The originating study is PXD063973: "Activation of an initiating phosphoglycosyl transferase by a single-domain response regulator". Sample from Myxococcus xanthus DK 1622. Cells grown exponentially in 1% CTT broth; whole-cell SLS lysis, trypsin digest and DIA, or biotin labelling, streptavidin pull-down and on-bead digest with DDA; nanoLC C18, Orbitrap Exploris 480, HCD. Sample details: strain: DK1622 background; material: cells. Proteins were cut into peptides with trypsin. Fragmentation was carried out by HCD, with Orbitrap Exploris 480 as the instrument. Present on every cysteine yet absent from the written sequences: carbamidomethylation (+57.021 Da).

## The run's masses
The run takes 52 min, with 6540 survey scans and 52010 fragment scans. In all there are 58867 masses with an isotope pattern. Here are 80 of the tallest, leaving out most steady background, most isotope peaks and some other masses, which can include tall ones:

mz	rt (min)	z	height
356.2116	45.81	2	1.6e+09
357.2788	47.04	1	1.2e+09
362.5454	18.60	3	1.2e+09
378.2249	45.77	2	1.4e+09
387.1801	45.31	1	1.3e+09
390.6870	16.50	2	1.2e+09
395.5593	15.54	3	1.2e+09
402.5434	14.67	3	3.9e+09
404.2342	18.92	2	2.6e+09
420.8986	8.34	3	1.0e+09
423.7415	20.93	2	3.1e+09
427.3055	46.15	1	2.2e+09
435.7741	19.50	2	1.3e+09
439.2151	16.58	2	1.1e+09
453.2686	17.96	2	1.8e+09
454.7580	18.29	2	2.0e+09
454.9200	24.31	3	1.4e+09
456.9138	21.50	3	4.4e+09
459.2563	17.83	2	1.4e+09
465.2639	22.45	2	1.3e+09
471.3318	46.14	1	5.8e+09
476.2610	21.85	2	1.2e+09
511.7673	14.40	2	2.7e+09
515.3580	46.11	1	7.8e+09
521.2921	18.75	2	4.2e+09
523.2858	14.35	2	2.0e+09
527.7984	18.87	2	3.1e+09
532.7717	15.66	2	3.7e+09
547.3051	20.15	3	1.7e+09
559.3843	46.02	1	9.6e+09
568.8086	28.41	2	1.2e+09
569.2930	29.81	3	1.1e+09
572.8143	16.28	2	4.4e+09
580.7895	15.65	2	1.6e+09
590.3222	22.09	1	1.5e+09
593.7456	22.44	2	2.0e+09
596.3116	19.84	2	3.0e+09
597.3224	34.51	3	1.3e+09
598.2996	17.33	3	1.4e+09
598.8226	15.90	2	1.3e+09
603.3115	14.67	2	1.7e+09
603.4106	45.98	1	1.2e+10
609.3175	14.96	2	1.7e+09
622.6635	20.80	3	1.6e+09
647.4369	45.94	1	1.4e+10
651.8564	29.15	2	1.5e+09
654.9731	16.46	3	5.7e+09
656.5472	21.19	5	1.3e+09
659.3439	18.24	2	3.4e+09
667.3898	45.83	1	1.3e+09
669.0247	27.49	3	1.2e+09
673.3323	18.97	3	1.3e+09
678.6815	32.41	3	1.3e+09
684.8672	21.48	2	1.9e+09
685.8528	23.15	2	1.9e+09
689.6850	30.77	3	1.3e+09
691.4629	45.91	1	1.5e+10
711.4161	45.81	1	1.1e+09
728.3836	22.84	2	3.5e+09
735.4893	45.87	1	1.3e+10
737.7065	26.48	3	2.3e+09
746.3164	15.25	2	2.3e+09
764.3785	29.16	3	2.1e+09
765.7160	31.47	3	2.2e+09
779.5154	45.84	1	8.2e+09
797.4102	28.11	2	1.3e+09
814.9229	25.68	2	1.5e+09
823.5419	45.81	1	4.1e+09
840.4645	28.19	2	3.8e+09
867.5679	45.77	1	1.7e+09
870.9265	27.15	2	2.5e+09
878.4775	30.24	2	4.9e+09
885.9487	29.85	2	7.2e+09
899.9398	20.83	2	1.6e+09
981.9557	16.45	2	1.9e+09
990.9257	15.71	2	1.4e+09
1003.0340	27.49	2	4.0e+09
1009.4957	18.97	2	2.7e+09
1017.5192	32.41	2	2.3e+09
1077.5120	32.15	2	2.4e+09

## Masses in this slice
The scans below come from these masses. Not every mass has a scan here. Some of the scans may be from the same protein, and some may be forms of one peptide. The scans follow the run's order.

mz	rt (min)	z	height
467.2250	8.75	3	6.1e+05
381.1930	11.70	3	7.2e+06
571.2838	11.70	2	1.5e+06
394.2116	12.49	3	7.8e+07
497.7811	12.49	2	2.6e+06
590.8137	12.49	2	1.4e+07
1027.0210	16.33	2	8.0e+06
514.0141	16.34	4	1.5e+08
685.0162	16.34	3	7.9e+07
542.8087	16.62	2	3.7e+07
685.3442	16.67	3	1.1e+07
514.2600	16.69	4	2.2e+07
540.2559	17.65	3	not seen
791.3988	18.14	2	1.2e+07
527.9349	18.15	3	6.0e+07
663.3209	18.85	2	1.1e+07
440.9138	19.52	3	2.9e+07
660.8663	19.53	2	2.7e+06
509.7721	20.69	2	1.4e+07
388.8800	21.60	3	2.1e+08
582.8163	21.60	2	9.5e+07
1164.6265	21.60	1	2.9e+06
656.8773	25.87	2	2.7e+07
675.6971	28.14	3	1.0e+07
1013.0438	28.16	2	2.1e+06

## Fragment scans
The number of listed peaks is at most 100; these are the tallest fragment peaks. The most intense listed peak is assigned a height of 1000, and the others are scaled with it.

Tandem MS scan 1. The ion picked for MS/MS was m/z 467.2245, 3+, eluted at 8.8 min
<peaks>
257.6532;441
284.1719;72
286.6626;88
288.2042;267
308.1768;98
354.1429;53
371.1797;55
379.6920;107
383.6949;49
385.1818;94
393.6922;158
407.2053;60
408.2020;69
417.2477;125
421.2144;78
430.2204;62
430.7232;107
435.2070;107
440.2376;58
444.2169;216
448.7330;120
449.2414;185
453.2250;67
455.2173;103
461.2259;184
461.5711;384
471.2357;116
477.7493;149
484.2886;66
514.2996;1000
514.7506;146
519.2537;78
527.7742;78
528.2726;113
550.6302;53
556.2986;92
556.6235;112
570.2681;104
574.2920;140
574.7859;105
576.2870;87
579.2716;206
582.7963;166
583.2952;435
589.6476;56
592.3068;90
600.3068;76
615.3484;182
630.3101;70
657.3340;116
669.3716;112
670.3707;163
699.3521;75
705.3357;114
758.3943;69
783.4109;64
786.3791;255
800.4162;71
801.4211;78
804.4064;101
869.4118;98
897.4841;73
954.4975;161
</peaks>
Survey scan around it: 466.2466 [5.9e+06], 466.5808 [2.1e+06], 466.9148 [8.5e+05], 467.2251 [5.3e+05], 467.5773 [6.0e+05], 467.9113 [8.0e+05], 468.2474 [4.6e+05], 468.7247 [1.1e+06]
Suggested sequence: EIESHVEHTYR
Certainty: 99%
From: GAF domain protein (MXAN_6298, Q1CYV0)
Assigned peaks:
  576.2870 y4
  705.3357 y5
  804.4064 y6
  471.2357 y7^2
  514.7506 y8^2
  579.2716 y9^2
  570.2681 y9-18^2
  461.2259 prec-18^3
Probably mixed in: KRDEAGETPELR, charge 3, m/z 467.58; its peaks: y2 288.2042, y3 417.2477, y4 514.2996, y5 615.3484, b6 657.3340, b7 786.3791

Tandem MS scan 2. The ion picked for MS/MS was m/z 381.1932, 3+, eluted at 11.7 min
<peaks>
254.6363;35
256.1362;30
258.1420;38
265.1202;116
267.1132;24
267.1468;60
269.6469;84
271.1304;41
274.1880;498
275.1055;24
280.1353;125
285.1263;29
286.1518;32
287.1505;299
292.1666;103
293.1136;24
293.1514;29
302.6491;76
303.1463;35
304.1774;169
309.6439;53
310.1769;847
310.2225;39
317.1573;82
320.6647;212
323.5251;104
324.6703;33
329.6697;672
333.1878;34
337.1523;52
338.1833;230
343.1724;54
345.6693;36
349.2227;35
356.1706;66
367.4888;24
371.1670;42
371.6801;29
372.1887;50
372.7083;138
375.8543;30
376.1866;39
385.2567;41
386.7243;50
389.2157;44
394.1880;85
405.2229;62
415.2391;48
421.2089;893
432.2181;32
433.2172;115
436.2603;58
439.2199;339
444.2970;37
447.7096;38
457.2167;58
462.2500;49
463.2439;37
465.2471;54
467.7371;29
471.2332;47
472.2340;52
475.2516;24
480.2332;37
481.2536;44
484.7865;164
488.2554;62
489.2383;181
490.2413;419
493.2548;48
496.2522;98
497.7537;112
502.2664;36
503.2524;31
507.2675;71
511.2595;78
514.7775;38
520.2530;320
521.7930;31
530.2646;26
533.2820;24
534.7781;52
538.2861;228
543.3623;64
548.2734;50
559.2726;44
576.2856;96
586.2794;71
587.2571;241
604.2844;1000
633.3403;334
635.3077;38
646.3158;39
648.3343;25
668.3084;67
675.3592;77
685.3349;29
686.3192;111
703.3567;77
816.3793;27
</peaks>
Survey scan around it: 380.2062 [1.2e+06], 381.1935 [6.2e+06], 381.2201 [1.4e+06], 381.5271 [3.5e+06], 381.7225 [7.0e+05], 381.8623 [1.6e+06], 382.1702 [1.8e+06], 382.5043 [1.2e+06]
Suggested sequence: FREGNVEYK
Certainty: 99%
From: Large ribosomal subunit protein uL10 (rplJ, Q1D7U5)
Assigned peaks:
  310.1769 y2
  439.2199 y3
  538.2861 y4
  269.6469 y4^2
  280.1353 y7^3
  497.7537 y8^2
  304.1774 b2
  433.2172 b3
  490.2413 b4
  604.2844 b5
  302.6491 b5^2
  703.3567 b6
  292.1666 y2-18
  293.1514 y2-17
  421.2089 y3-18
  635.3077 y5-17
  489.2383 y8-17^2
  287.1505 b2-17
  472.2340 b4-18
  586.2794 b5-18
  587.2571 b5-17
  685.3349 b6-18
  686.3192 b6-17
  343.1724 b6-18^2
  405.2229 a3
  462.2500 a4
  576.2856 a5
  675.3592 a6
  265.1202 internal EY-28
  275.1055 internal EY-18
  286.1518 internal RE
  293.1136 internal EY
  457.2167 internal REGN

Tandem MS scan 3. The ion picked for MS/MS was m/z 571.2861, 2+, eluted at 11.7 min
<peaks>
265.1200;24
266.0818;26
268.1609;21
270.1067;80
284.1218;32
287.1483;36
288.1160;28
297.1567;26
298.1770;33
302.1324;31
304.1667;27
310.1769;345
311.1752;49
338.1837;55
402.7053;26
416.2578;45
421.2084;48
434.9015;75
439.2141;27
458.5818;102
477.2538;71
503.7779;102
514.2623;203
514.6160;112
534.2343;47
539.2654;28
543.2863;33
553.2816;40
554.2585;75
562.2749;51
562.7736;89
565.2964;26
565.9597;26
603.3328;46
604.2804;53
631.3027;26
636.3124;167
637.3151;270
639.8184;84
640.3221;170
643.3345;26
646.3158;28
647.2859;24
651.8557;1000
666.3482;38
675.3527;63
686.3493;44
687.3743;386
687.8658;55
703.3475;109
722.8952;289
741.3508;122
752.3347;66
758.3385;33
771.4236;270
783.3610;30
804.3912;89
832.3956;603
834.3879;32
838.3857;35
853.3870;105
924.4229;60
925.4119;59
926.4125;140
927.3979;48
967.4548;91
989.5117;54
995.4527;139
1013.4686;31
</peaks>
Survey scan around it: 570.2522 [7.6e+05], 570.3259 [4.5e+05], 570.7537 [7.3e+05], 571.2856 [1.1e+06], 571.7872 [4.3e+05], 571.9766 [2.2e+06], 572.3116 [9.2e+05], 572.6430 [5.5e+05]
The same neutral mass as scan 2, in a different charge state and at about the same time. Recurring here: scan 2's b5, b6, y2 and y3.
Suggested sequence: FREGNVEYK
Certainty: 98%
From: Large ribosomal subunit protein uL10 (rplJ, Q1D7U5)
Assigned peaks:
  310.1769 y2
  439.2141 y3
  838.3857 y7
  604.2804 b5
  703.3475 b6
  832.3956 b7
  995.4527 b8
  421.2084 y3-18
  287.1483 b2-17
  675.3527 a6
  804.3912 a7
  967.4548 a8
  562.2749 prec-18^2
  562.7736 prec-17^2

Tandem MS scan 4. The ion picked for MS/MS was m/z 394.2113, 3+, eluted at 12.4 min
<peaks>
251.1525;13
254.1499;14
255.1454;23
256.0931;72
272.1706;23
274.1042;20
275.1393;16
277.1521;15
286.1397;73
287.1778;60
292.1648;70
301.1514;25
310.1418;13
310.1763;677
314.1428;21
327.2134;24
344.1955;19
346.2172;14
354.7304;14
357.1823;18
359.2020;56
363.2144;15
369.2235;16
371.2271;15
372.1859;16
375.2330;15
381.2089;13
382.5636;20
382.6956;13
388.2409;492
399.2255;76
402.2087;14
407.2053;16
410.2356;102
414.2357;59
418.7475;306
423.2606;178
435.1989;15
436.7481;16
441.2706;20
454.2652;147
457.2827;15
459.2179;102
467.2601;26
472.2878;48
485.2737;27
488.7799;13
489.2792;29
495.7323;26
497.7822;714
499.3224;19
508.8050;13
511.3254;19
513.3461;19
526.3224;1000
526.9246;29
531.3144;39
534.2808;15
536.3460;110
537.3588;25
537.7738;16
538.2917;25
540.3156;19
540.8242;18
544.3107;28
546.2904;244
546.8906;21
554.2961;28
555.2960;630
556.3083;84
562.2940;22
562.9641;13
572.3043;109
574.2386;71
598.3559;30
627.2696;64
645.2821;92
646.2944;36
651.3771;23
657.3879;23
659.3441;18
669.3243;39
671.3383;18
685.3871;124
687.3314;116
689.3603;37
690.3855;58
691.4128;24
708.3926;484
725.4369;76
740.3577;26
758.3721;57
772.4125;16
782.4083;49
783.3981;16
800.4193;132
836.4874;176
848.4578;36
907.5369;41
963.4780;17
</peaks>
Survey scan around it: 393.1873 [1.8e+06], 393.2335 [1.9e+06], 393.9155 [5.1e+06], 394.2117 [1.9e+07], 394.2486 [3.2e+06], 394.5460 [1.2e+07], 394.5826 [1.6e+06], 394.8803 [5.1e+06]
Suggested sequence: ADSAKGDIIYK
Certainty: 99%
From: Antifreeze protein (MXAN_5582, Q1D0V2)
Assigned peaks:
  310.1763 y2
  423.2606 y3
  536.3460 y4
  651.3771 y5
  708.3926 y6
  836.4874 y7
  418.7475 y7^2
  454.2652 y8^2
  497.7822 y9^2
  555.2960 y10^2
  274.1042 b3
  645.2821 b7
  758.3721 b8
  292.1648 y2-18
  690.3855 y6-18
  410.2356 y7-17^2
  488.7799 y9-18^2
  546.2904 y10-18^2
  256.0931 b3-18
  627.2696 b7-18
  314.1428 b7-18^2
  740.3577 b8-18
  286.1397 internal GDI
  301.1514 internal KGD
  344.1955 internal SAKG
  372.1859 internal AKGD
  399.2255 internal GDII
  414.2357 internal KGDI

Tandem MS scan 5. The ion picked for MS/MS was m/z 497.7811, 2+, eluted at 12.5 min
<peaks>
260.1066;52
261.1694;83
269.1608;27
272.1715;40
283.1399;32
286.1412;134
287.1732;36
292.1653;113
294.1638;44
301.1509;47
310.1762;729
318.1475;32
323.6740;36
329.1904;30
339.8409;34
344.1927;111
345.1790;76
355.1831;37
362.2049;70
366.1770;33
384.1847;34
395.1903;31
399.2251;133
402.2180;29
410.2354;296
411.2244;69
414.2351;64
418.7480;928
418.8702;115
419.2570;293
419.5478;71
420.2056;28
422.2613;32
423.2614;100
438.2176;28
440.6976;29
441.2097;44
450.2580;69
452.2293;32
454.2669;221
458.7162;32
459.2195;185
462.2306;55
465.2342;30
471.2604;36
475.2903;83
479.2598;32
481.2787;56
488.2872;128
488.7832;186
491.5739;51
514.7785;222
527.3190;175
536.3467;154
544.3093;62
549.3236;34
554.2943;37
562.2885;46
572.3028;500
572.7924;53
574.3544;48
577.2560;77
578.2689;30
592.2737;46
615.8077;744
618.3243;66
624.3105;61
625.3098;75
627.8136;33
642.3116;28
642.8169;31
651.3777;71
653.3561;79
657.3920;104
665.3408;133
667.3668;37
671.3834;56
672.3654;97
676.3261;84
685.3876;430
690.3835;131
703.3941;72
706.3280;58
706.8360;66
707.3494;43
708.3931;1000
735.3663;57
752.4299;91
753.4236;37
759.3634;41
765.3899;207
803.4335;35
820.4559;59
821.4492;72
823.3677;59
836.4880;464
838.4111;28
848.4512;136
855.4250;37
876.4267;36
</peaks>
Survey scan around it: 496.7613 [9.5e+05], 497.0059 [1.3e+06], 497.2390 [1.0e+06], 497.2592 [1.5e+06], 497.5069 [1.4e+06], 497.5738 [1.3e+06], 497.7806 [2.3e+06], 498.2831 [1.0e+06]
Against scan 4, the neutral mass is about 186.06 Da lighter. The two peak together, so the shorter may have broken off the longer in the ion source. Shared peaks include that scan's y2, y3, y4, y5, y6, y7, y7^2 and y8^2. Moved by the same mass: that scan's b7 to 459.2195 (b5 here), b8 to 572.3028 (b6 here).
Suggested sequence: SAKGDIIYK
Certainty: 99%
From: Antifreeze protein (MXAN_5582, Q1D0V2)
Assigned peaks:
  310.1762 y2
  423.2614 y3
  536.3467 y4
  651.3777 y5
  708.3931 y6
  836.4880 y7
  418.7480 y7^2
  454.2669 y8^2
  287.1732 b3
  344.1927 b4
  459.2195 b5
  572.3028 b6
  685.3876 b7
  848.4512 b8
  292.1653 y2-18
  690.3835 y6-18
  410.2354 y7-17^2
  269.1608 b3-18
  441.2097 b5-18
  554.2943 b6-18
  544.3093 a6
  657.3920 a7
  820.4559 a8
  286.1412 internal GDI
  301.1509 internal KGD
  399.2251 internal GDII
  414.2351 internal KGDI

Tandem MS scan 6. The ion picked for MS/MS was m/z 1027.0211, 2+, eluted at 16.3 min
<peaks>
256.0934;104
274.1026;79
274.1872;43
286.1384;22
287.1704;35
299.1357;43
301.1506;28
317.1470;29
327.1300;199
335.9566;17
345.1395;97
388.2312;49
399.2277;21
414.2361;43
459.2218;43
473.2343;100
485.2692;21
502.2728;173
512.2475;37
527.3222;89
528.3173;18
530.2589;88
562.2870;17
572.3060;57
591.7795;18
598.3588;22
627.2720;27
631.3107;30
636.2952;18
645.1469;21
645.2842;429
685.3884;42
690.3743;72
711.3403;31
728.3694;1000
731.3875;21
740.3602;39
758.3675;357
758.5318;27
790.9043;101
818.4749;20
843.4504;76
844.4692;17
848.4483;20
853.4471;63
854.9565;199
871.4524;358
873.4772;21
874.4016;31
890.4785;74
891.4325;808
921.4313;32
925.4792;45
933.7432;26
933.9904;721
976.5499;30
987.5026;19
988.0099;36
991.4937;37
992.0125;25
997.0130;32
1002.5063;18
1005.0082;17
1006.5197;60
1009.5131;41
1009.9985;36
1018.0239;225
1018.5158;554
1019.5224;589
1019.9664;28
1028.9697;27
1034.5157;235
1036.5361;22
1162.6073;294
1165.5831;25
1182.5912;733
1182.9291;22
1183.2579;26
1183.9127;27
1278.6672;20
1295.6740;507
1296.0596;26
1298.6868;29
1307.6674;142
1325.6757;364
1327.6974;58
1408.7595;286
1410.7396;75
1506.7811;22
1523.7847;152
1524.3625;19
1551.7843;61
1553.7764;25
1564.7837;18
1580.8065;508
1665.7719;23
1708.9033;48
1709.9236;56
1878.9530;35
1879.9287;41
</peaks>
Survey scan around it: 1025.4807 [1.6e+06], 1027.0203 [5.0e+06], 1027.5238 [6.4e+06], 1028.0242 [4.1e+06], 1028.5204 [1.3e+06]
Compared with scan 4, the neutral mass is about 872.42 Da heavier. Shared peaks include that scan's b3, b7 and b8. Moved by the same mass: that scan's y2 to 1182.5912 (y9 here), y3 to 1295.6740 (y10 here), y4 to 1408.7595 (y11 here), y5 to 1523.7847 (y12 here), y6 to 1580.8065 (y13 here).
Suggested sequence: ADSAKGDIIYKYPENNVR
Certainty: 99%
From: Antifreeze protein (MXAN_5582, Q1D0V2)
Assigned peaks:
  274.1872 y2
  388.2312 y3
  502.2728 y4
  631.3107 y5
  728.3694 y6
  891.4325 y7
  1019.5224 y8
  1182.5912 y9
  1295.6740 y10
  1408.7595 y11
  1523.7847 y12
  1580.8065 y13
  790.9043 y13^2
  1708.9033 y14
  854.9565 y14^2
  890.4785 y15^2
  933.9904 y16^2
  991.4937 y17^2
  274.1026 b3
  345.1395 b4
  473.2343 b5
  530.2589 b6
  645.2842 b7
  758.3675 b8
  871.4524 b9
  1034.5157 b10
  1162.6073 b11
  1325.6757 b12
  711.3403 y6-17
  874.4016 y7-17
  1002.5063 y8-17
  925.4792 y16-17^2
  256.0934 b3-18
  327.1300 b4-18
  512.2475 b6-18
  627.2720 b7-18
  740.3602 b8-18
  853.4471 b9-18
  1307.6674 b12-18
  317.1470 a4
  1006.5197 a10
  1018.0239 prec-18^2
  1018.5158 prec-17^2
  286.1384 internal GDI
  287.1704 internal SAK
  301.1506 internal KGD
  414.2361 internal KGDI

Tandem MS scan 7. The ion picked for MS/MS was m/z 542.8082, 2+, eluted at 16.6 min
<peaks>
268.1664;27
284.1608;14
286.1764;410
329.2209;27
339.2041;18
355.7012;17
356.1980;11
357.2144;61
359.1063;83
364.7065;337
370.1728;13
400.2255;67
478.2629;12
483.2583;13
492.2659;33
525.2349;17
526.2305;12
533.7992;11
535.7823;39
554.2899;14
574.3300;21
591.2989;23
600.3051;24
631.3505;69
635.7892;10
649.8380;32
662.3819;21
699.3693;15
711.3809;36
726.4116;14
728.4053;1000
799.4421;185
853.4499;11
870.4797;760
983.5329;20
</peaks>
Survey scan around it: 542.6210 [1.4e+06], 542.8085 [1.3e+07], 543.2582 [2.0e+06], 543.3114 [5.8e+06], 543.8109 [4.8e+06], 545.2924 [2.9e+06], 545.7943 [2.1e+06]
Suggested sequence: TIAAPGSQLAR
Certainty: 99%
From: Large ribosomal subunit protein uL10 (rplJ, Q1D7U5)
Assigned peaks:
  574.3300 y5
  631.3505 y6
  728.4053 y7
  364.7065 y7^2
  799.4421 y8
  400.2255 y8^2
  870.4797 y9
  286.1764 b3
  357.2144 b4
  711.3809 y7-17
  355.7012 y7-18^2
  853.4499 y9-17
  268.1664 b3-18
  339.2041 b4-18
  329.2209 a4
  533.7992 prec-18^2
  370.1728 internal PGSQ
  483.2583 internal PGSQL
  554.2899 internal PGSQLA

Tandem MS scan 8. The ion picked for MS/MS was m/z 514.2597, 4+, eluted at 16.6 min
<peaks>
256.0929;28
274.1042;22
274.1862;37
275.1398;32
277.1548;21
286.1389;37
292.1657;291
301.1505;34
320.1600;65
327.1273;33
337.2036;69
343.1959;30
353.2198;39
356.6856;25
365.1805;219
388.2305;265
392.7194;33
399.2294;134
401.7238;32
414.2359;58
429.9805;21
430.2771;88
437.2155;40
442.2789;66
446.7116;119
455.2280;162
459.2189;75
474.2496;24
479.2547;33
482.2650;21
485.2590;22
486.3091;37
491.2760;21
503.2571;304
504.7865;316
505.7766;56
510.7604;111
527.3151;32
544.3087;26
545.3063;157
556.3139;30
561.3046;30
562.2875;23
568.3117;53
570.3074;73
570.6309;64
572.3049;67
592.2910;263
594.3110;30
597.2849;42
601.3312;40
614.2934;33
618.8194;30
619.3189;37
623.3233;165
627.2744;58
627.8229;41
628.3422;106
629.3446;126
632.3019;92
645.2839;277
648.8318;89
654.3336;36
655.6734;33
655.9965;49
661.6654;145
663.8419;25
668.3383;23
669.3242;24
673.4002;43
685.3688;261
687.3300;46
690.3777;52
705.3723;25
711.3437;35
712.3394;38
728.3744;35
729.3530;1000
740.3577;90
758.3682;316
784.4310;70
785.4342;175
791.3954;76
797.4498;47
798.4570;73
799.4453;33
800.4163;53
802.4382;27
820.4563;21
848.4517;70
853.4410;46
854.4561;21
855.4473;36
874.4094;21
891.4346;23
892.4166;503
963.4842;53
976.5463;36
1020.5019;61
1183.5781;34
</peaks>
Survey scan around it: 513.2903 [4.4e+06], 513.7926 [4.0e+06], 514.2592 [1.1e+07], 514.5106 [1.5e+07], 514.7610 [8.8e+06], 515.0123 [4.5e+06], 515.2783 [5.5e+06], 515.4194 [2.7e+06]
Compared with scan 6, this peptide measures about 0.98 Da heavier. The peaks in common include that scan's b3, b7, b8, y2 and y3. Moved by the same mass: scan 6's y4 to 503.2571, y5 to 632.3019, y6 to 729.3530, y7 to 892.4166, y8 to 1020.5019.
Suggested sequence: ADSAKGDIIYKYPEN[Deamidated]NVR
Certainty: 98%
From: Antifreeze protein (MXAN_5582, Q1D0V2)
Assigned peaks:
  274.1862 y2
  388.2305 y3
  503.2571 y4
  632.3019 y5
  729.3530 y6
  365.1805 y6^2
  892.4166 y7
  446.7116 y7^2
  1020.5019 y8
  510.7604 y8^2
  1183.5781 y9
  592.2910 y9^2
  648.8318 y10^2
  705.3723 y11^2
  791.3954 y13^2
  855.4473 y14^2
  570.6309 y14^3
  594.3110 y15^3
  623.3233 y16^3
  661.6654 y17^3
  274.1042 b3
  645.2839 b7
  758.3682 b8
  614.2934 y5-18
  711.3437 y6-18
  874.4094 y7-18
  256.0929 b3-18
  327.1273 b4-18
  455.2280 b5-18
  627.2744 b7-18
  740.3577 b8-18
  853.4410 b9-18
  654.3336 b12-18^2
  277.1548 internal IY
  286.1389 internal GDI
  292.1657 internal YK
  301.1505 internal KGD
  414.2359 internal KGDI
  568.3117 internal IYKY

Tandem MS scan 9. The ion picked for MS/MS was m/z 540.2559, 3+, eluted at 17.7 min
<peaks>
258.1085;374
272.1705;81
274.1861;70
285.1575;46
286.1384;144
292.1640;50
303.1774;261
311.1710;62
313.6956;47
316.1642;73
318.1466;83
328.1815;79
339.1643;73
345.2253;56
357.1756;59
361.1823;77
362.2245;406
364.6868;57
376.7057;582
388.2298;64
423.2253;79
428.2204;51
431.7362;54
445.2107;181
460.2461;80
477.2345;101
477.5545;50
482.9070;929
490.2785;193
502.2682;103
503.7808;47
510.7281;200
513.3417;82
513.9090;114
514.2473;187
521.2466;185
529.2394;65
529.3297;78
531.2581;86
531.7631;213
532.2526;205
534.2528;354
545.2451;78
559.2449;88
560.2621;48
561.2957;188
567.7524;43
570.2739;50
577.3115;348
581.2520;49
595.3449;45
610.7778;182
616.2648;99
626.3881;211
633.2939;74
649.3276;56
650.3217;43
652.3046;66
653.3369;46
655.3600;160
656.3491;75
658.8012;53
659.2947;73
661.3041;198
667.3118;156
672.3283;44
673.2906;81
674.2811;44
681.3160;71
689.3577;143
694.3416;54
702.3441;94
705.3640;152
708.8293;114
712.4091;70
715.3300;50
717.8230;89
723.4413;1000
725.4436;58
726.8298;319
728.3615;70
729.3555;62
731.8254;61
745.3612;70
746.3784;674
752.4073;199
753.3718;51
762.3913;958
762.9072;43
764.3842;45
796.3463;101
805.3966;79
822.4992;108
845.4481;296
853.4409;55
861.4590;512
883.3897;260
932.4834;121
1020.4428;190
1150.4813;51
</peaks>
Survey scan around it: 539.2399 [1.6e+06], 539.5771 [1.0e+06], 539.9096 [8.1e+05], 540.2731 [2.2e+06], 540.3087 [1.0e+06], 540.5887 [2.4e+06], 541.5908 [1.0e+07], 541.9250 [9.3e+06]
Suggested sequence: no peptide assigned

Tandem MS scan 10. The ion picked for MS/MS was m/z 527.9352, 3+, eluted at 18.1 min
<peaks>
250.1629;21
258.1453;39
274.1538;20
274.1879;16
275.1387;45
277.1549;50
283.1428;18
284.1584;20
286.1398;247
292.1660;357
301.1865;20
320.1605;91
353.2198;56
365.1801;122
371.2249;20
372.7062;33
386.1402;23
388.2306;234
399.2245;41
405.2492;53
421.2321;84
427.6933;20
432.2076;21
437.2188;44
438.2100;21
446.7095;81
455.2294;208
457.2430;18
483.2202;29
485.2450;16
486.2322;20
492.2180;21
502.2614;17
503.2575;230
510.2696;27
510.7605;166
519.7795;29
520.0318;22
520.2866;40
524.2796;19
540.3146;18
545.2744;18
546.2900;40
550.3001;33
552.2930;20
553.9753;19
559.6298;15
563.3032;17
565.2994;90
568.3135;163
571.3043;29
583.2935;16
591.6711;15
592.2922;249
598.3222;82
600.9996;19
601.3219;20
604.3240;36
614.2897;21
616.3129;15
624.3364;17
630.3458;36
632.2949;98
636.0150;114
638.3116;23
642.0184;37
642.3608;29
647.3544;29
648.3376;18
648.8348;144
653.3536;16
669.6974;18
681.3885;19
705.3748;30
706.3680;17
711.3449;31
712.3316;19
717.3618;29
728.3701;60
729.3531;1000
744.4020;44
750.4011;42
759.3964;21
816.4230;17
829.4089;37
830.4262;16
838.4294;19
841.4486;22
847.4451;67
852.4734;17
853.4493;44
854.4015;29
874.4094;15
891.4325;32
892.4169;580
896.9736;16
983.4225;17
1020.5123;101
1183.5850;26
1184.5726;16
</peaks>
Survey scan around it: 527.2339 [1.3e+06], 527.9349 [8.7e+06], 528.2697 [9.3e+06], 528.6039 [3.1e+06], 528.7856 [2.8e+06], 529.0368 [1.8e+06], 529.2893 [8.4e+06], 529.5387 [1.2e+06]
Relative to scan 8, this peptide measures about 472.23 Da lighter. The peaks in common include scan 8's y7, y7^2, y8, y8^2, y9, y9^2, y10^2 and y11^2. Shifted by that mass: scan 8's b8 to 286.1398 (b3 here).
Suggested sequence: GDIIYKYPEN[Deamidated]NVR
Certainty: 98%
From: Antifreeze protein (MXAN_5582, Q1D0V2)
Assigned peaks:
  274.1879 y2
  388.2306 y3
  503.2575 y4
  632.2949 y5
  729.3531 y6
  365.1801 y6^2
  892.4169 y7
  446.7095 y7^2
  1020.5123 y8
  510.7605 y8^2
  1183.5850 y9
  592.2922 y9^2
  648.8348 y10^2
  705.3748 y11^2
  286.1398 b3
  399.2245 b4
  853.4493 b7
  485.2450 y4-18
  486.2322 y4-17
  614.2897 y5-18
  711.3449 y6-18
  712.3316 y6-17
  874.4094 y7-18
  258.1453 a3
  277.1549 internal IY
  292.1660 internal YK
  405.2492 internal IYK
  455.2294 internal YKY
  568.3135 internal IYKY

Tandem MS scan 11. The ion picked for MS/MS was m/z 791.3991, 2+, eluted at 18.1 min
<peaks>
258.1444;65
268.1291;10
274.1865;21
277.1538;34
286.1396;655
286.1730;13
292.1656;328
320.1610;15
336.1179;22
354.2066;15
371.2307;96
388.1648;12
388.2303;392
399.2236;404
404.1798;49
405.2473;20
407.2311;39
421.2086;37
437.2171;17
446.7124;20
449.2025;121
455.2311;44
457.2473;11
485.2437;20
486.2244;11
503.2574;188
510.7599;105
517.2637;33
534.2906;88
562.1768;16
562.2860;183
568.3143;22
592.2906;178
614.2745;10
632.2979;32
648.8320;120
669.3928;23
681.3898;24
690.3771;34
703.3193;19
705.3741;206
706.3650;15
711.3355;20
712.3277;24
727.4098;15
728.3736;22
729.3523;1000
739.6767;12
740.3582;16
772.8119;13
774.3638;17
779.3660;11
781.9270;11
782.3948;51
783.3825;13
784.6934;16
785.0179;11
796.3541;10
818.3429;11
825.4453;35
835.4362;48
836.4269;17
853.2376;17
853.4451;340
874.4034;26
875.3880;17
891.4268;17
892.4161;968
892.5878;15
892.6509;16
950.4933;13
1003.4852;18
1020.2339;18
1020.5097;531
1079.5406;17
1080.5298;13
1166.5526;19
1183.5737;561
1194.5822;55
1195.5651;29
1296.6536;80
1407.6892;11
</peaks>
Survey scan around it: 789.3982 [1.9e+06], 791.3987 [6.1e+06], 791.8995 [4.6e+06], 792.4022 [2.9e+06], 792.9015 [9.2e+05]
Same neutral mass as scan 10, in a different charge state and at about the same time. Recurring here: scan 10's y7, y7^2, y8, y8^2, y9, y9^2, y10^2 and y11^2.
Suggested sequence: GDIIYKYPEN[Deamidated]NVR
Certainty: 99%
From: Antifreeze protein (MXAN_5582, Q1D0V2)
Assigned peaks:
  274.1865 y2
  388.2303 y3
  503.2574 y4
  632.2979 y5
  729.3523 y6
  892.4161 y7
  446.7124 y7^2
  1020.5097 y8
  510.7599 y8^2
  1183.5737 y9
  592.2906 y9^2
  1296.6536 y10
  648.8320 y10^2
  705.3741 y11^2
  286.1396 b3
  399.2236 b4
  562.2860 b5
  690.3771 b6
  853.4451 b7
  950.4933 b8
  1079.5406 b9
  1407.6892 b12
  485.2437 y4-18
  711.3355 y6-18
  712.3277 y6-17
  874.4034 y7-18
  875.3880 y7-17
  1003.4852 y8-17
  1166.5526 y9-17
  268.1291 b3-18
  835.4362 b7-18
  258.1444 a3
  371.2307 a4
  534.2906 a5
  825.4453 a7
  782.3948 prec-18^2
  277.1538 internal IY
  292.1656 internal YK
  405.2473 internal IYK
  455.2311 internal YKY
  568.3143 internal IYKY

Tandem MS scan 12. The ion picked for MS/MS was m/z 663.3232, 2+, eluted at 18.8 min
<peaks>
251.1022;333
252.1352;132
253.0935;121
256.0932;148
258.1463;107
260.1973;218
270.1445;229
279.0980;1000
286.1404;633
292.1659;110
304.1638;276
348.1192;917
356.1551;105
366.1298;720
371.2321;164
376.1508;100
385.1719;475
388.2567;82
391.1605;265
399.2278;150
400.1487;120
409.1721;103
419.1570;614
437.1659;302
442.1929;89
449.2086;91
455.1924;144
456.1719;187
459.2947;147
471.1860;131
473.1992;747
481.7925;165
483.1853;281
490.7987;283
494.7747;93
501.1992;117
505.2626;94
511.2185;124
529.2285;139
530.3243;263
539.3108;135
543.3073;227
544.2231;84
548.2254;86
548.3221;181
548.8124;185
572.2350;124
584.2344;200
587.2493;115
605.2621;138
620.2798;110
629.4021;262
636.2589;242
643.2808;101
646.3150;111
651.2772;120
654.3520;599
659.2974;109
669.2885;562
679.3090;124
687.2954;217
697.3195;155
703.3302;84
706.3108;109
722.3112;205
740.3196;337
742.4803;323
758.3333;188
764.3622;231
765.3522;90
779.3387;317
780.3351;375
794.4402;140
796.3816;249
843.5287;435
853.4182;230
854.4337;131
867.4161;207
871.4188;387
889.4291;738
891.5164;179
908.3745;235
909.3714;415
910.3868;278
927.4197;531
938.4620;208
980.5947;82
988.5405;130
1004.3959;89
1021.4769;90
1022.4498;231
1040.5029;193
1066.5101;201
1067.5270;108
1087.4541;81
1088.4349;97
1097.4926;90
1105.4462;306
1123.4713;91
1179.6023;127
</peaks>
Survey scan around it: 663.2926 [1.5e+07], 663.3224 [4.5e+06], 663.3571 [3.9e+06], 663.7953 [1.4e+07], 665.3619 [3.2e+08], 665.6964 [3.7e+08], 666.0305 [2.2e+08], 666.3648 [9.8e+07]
Against scan 11, the neutral mass is about 256.15 Da lighter. The peaks in common include scan 11's b3 and b4. Shifted by that mass: that scan's y5 to 376.1508 (y3 here), y6 to 473.1992 (y4 here), y7 to 636.2589 (y5 here), y8 to 764.3622 (y6 here), y9 to 927.4197 (y7 here).
Suggested sequence: GDIIYKYPENN
Certainty: 99%
From: Antifreeze protein (MXAN_5582, Q1D0V2)
Assigned peaks:
  376.1508 y3
  473.1992 y4
  636.2589 y5
  764.3622 y6
  927.4197 y7
  1040.5029 y8
  286.1404 b3
  399.2278 b4
  455.1924 y4-18
  456.1719 y4-17
  910.3868 y7-17
  258.1463 a3
  371.2321 a4

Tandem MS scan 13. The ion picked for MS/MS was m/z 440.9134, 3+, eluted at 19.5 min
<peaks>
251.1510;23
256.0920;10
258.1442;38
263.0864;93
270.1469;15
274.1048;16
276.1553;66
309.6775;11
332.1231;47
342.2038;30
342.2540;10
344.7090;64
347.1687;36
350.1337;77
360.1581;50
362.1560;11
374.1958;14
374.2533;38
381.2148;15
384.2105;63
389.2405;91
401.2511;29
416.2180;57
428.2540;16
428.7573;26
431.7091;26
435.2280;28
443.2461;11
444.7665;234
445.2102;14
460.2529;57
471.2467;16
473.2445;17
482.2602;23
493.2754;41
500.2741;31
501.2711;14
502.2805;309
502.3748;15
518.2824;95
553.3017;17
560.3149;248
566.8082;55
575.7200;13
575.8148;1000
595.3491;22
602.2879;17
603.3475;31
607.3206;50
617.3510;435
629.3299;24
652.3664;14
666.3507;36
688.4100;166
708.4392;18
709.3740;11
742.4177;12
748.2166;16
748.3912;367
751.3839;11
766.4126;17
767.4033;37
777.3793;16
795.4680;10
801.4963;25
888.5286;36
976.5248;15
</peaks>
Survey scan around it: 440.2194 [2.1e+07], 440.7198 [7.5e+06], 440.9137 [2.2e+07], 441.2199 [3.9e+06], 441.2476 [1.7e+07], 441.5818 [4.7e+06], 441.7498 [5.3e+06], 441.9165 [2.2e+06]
Suggested sequence: GIFDSIKGEAKR
Certainty: 99%
From: Antifreeze protein (MXAN_5582, Q1D0V2)
Assigned peaks:
  374.2533 y3
  560.3149 y5
  688.4100 y6
  344.7090 y6^2
  801.4963 y7
  401.2511 y7^2
  888.5286 y8
  444.7665 y8^2
  502.2805 y9^2
  575.8148 y10^2
  384.2105 y10^3
  381.2148 b7^2
  493.2754 y9-18^2
  566.8082 y10-18^2
  332.1231 internal FDS-18
  350.1337 internal FDS
  428.2540 internal IKGE
Probably mixed in: MMVELEK, charge 2, m/z 440.22; its peaks: b2 263.0864, y2 276.1553, b3 362.1560, y3 389.2405, y4 518.2824, y5 617.3510, y6 748.3912

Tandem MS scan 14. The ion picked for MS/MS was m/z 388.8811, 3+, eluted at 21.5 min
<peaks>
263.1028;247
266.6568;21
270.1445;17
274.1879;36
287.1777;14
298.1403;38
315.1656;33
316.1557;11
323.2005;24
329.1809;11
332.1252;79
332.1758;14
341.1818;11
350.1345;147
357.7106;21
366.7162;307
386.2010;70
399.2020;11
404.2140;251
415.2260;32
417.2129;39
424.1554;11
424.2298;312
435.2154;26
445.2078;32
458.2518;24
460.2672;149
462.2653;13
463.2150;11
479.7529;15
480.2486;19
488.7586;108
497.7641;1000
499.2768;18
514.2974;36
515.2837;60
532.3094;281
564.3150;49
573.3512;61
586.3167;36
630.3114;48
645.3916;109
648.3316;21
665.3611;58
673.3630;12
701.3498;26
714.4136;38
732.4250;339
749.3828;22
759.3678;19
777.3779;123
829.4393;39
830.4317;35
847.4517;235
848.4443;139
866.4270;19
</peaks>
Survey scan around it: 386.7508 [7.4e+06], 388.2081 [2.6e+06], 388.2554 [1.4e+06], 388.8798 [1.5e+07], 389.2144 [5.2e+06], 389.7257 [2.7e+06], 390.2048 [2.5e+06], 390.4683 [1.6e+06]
Compared with scan 13, the neutral mass is about 156.10 Da lighter. Shifted by that mass, divided by the ion's charge: that scan's y5 to 404.2140 (y4 here), y6 to 532.3094 (y5 here), y6^2 to 266.6568 (y5^2 here), y7 to 645.3916 (y6 here), y7^2 to 323.2005 (y6^2 here).
Suggested sequence: GIFDSIKGEAK
Certainty: 99%
From: Antifreeze protein (MXAN_5582, Q1D0V2)
Assigned peaks:
  404.2140 y4
  532.3094 y5
  266.6568 y5^2
  645.3916 y6
  323.2005 y6^2
  732.4250 y7
  366.7162 y7^2
  847.4517 y8
  424.2298 y8^2
  497.7641 y9^2
  332.1758 y9^3
  329.1809 y3-18
  386.2010 y4-18
  514.2974 y5-18
  515.2837 y5-17
  714.4136 y7-18
  357.7106 y7-18^2
  829.4393 y8-18
  830.4317 y8-17
  415.2260 y8-18^2
  488.7586 y9-18^2
  263.1028 internal FD
  315.1656 internal KGE
  332.1252 internal FDS-18
  350.1345 internal FDS
  463.2150 internal IFDS

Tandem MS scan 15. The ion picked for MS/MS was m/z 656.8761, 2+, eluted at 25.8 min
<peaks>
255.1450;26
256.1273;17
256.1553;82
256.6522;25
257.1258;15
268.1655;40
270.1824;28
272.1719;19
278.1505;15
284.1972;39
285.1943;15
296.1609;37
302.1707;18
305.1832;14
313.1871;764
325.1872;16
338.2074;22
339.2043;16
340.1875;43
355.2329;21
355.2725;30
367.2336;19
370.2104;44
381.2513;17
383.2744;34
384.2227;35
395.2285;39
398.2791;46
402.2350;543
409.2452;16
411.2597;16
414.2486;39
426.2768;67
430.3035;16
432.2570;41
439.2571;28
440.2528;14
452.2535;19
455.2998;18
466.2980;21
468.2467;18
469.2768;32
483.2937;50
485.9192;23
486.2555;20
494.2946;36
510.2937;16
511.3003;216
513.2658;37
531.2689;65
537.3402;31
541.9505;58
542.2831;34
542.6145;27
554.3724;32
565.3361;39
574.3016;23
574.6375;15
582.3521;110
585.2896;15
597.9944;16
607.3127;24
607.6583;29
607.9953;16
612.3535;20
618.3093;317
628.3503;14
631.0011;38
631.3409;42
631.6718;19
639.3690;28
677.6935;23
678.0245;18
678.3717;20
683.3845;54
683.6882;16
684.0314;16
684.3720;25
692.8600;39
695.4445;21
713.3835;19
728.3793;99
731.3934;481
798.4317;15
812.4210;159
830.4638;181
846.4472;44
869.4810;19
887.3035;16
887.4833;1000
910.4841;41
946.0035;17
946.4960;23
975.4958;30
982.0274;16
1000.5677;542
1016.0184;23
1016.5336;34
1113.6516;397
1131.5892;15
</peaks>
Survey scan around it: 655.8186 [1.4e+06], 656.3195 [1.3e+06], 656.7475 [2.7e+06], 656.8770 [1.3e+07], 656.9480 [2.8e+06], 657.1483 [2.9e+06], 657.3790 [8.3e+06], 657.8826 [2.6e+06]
Suggested sequence: AQLLGVISEPASK
Certainty: 99%
From: Large ribosomal subunit protein uL10 (rplJ, Q1D7U5)
Assigned peaks:
  305.1832 y3
  402.2350 y4
  618.3093 y6
  731.3934 y7
  830.4638 y8
  887.4833 y9
  1000.5677 y10
  1113.6516 y11
  313.1871 b3
  483.2937 b5
  695.4445 b7
  384.2227 y4-18
  513.2658 y5-18
  713.3835 y7-18
  869.4810 y9-18
  612.3535 y12-18^2
  296.1609 b3-17
  409.2452 b4-17
  565.3361 b6-17
  285.1943 a3
  455.2998 a5
  256.1273 internal PAS
  270.1824 internal LGV
  284.1972 internal LLG
  355.2329 internal QLL
Probably mixed in: RGQGPETTIVHHAAPAPVAASVGVEYTAPAAPR, charge 5, m/z 656.55; its peaks: y2 272.1719, y4 414.2486, y5 511.3003, y7 683.3845, y8 846.4472, y9 975.4958

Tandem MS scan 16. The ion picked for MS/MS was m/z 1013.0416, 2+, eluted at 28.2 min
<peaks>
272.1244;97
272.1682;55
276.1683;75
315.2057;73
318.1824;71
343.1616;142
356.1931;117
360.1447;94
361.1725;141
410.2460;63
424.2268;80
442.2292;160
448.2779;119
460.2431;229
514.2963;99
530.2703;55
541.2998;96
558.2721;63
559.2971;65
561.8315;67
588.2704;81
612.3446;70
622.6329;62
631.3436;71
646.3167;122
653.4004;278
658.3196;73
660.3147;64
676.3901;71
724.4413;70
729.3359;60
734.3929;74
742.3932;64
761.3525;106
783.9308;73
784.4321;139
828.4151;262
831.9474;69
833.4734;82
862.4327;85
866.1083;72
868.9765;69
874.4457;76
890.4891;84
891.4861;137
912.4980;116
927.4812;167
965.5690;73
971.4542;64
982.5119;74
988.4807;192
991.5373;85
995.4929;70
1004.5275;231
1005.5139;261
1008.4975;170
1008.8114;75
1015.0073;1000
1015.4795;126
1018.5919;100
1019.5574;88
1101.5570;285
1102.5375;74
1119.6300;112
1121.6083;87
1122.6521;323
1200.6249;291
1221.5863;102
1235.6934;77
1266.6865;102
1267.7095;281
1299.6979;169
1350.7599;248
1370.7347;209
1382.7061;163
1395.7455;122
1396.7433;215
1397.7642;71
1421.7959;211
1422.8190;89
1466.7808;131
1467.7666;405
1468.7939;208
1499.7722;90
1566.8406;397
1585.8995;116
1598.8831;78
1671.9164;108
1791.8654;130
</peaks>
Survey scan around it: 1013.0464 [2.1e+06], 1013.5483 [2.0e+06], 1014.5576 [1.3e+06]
Suggested sequence: TTSAVVAEFTKVDVETVTK
Certainty: 99%
From: Large ribosomal subunit protein uL10 (rplJ, Q1D7U5)
Assigned peaks:
  448.2779 y4
  676.3901 y6
  890.4891 y8
  1018.5919 y9
  1119.6300 y10
  1266.6865 y11
  1395.7455 y12
  1466.7808 y13
  361.1725 b4
  460.2431 b5
  272.1244 b3-18
  343.1616 b4-18
  442.2292 b5-18
  541.2998 b6-18
  612.3446 b7-18
  559.2971 b11-18^2
  1004.5275 prec-17^2

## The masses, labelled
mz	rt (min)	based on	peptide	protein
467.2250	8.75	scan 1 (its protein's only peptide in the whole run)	EIESHVEHTYR	GAF domain protein (Q1CYV0) (rests on one peptide)
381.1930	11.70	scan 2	FREGNVEYK	rplJ
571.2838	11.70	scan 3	FREGNVEYK	rplJ
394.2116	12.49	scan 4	ADSAKGDIIYK	Antifreeze protein (Q1D0V2)
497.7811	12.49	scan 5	SAKGDIIYK	Antifreeze protein (Q1D0V2)
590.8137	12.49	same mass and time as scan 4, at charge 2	ADSAKGDIIYK	Antifreeze protein (Q1D0V2)
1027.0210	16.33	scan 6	ADSAKGDIIYKYPENNVR	Antifreeze protein (Q1D0V2)
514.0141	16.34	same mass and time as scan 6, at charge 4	ADSAKGDIIYKYPENNVR	Antifreeze protein (Q1D0V2)
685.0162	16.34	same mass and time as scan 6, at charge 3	ADSAKGDIIYKYPENNVR	Antifreeze protein (Q1D0V2)
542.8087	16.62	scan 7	TIAAPGSQLAR	rplJ
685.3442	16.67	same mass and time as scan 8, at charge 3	ADSAKGDIIYKYPEN[Deamidated]NVR	Antifreeze protein (Q1D0V2)
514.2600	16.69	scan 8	ADSAKGDIIYKYPEN[Deamidated]NVR	Antifreeze protein (Q1D0V2)
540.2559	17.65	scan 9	unlabelled	-
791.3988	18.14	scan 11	GDIIYKYPEN[Deamidated]NVR	Antifreeze protein (Q1D0V2)
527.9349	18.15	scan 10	GDIIYKYPEN[Deamidated]NVR	Antifreeze protein (Q1D0V2)
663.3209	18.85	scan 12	GDIIYKYPENN	Antifreeze protein (Q1D0V2)
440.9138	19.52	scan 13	GIFDSIKGEAKR	Antifreeze protein (Q1D0V2)
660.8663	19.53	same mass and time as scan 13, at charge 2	GIFDSIKGEAKR	Antifreeze protein (Q1D0V2)
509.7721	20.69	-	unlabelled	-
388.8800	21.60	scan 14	GIFDSIKGEAK	Antifreeze protein (Q1D0V2)
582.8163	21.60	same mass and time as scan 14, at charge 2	GIFDSIKGEAK	Antifreeze protein (Q1D0V2)
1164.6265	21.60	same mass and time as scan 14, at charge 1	GIFDSIKGEAK	Antifreeze protein (Q1D0V2)
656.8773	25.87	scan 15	AQLLGVISEPASK	rplJ
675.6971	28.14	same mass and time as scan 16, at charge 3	TTSAVVAEFTKVDVETVTK	rplJ
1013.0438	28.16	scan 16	TTSAVVAEFTKVDVETVTK	rplJ

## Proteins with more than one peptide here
- Scans 2, 3, 7, 15 and 16: 4 peptides of Large ribosomal subunit protein uL10 (rplJ, Q1D7U5). These scans cover residues 20-38, 43-51, 136-148 and 152-162 of its 173 residues.
- Scans 4, 5, 6, 8, 10, 11, 12, 13 and 14: 7 peptides of Antifreeze protein (MXAN_5582, Q1D0V2). These scans cover residues 2-13 and 19-36 of its 349 residues.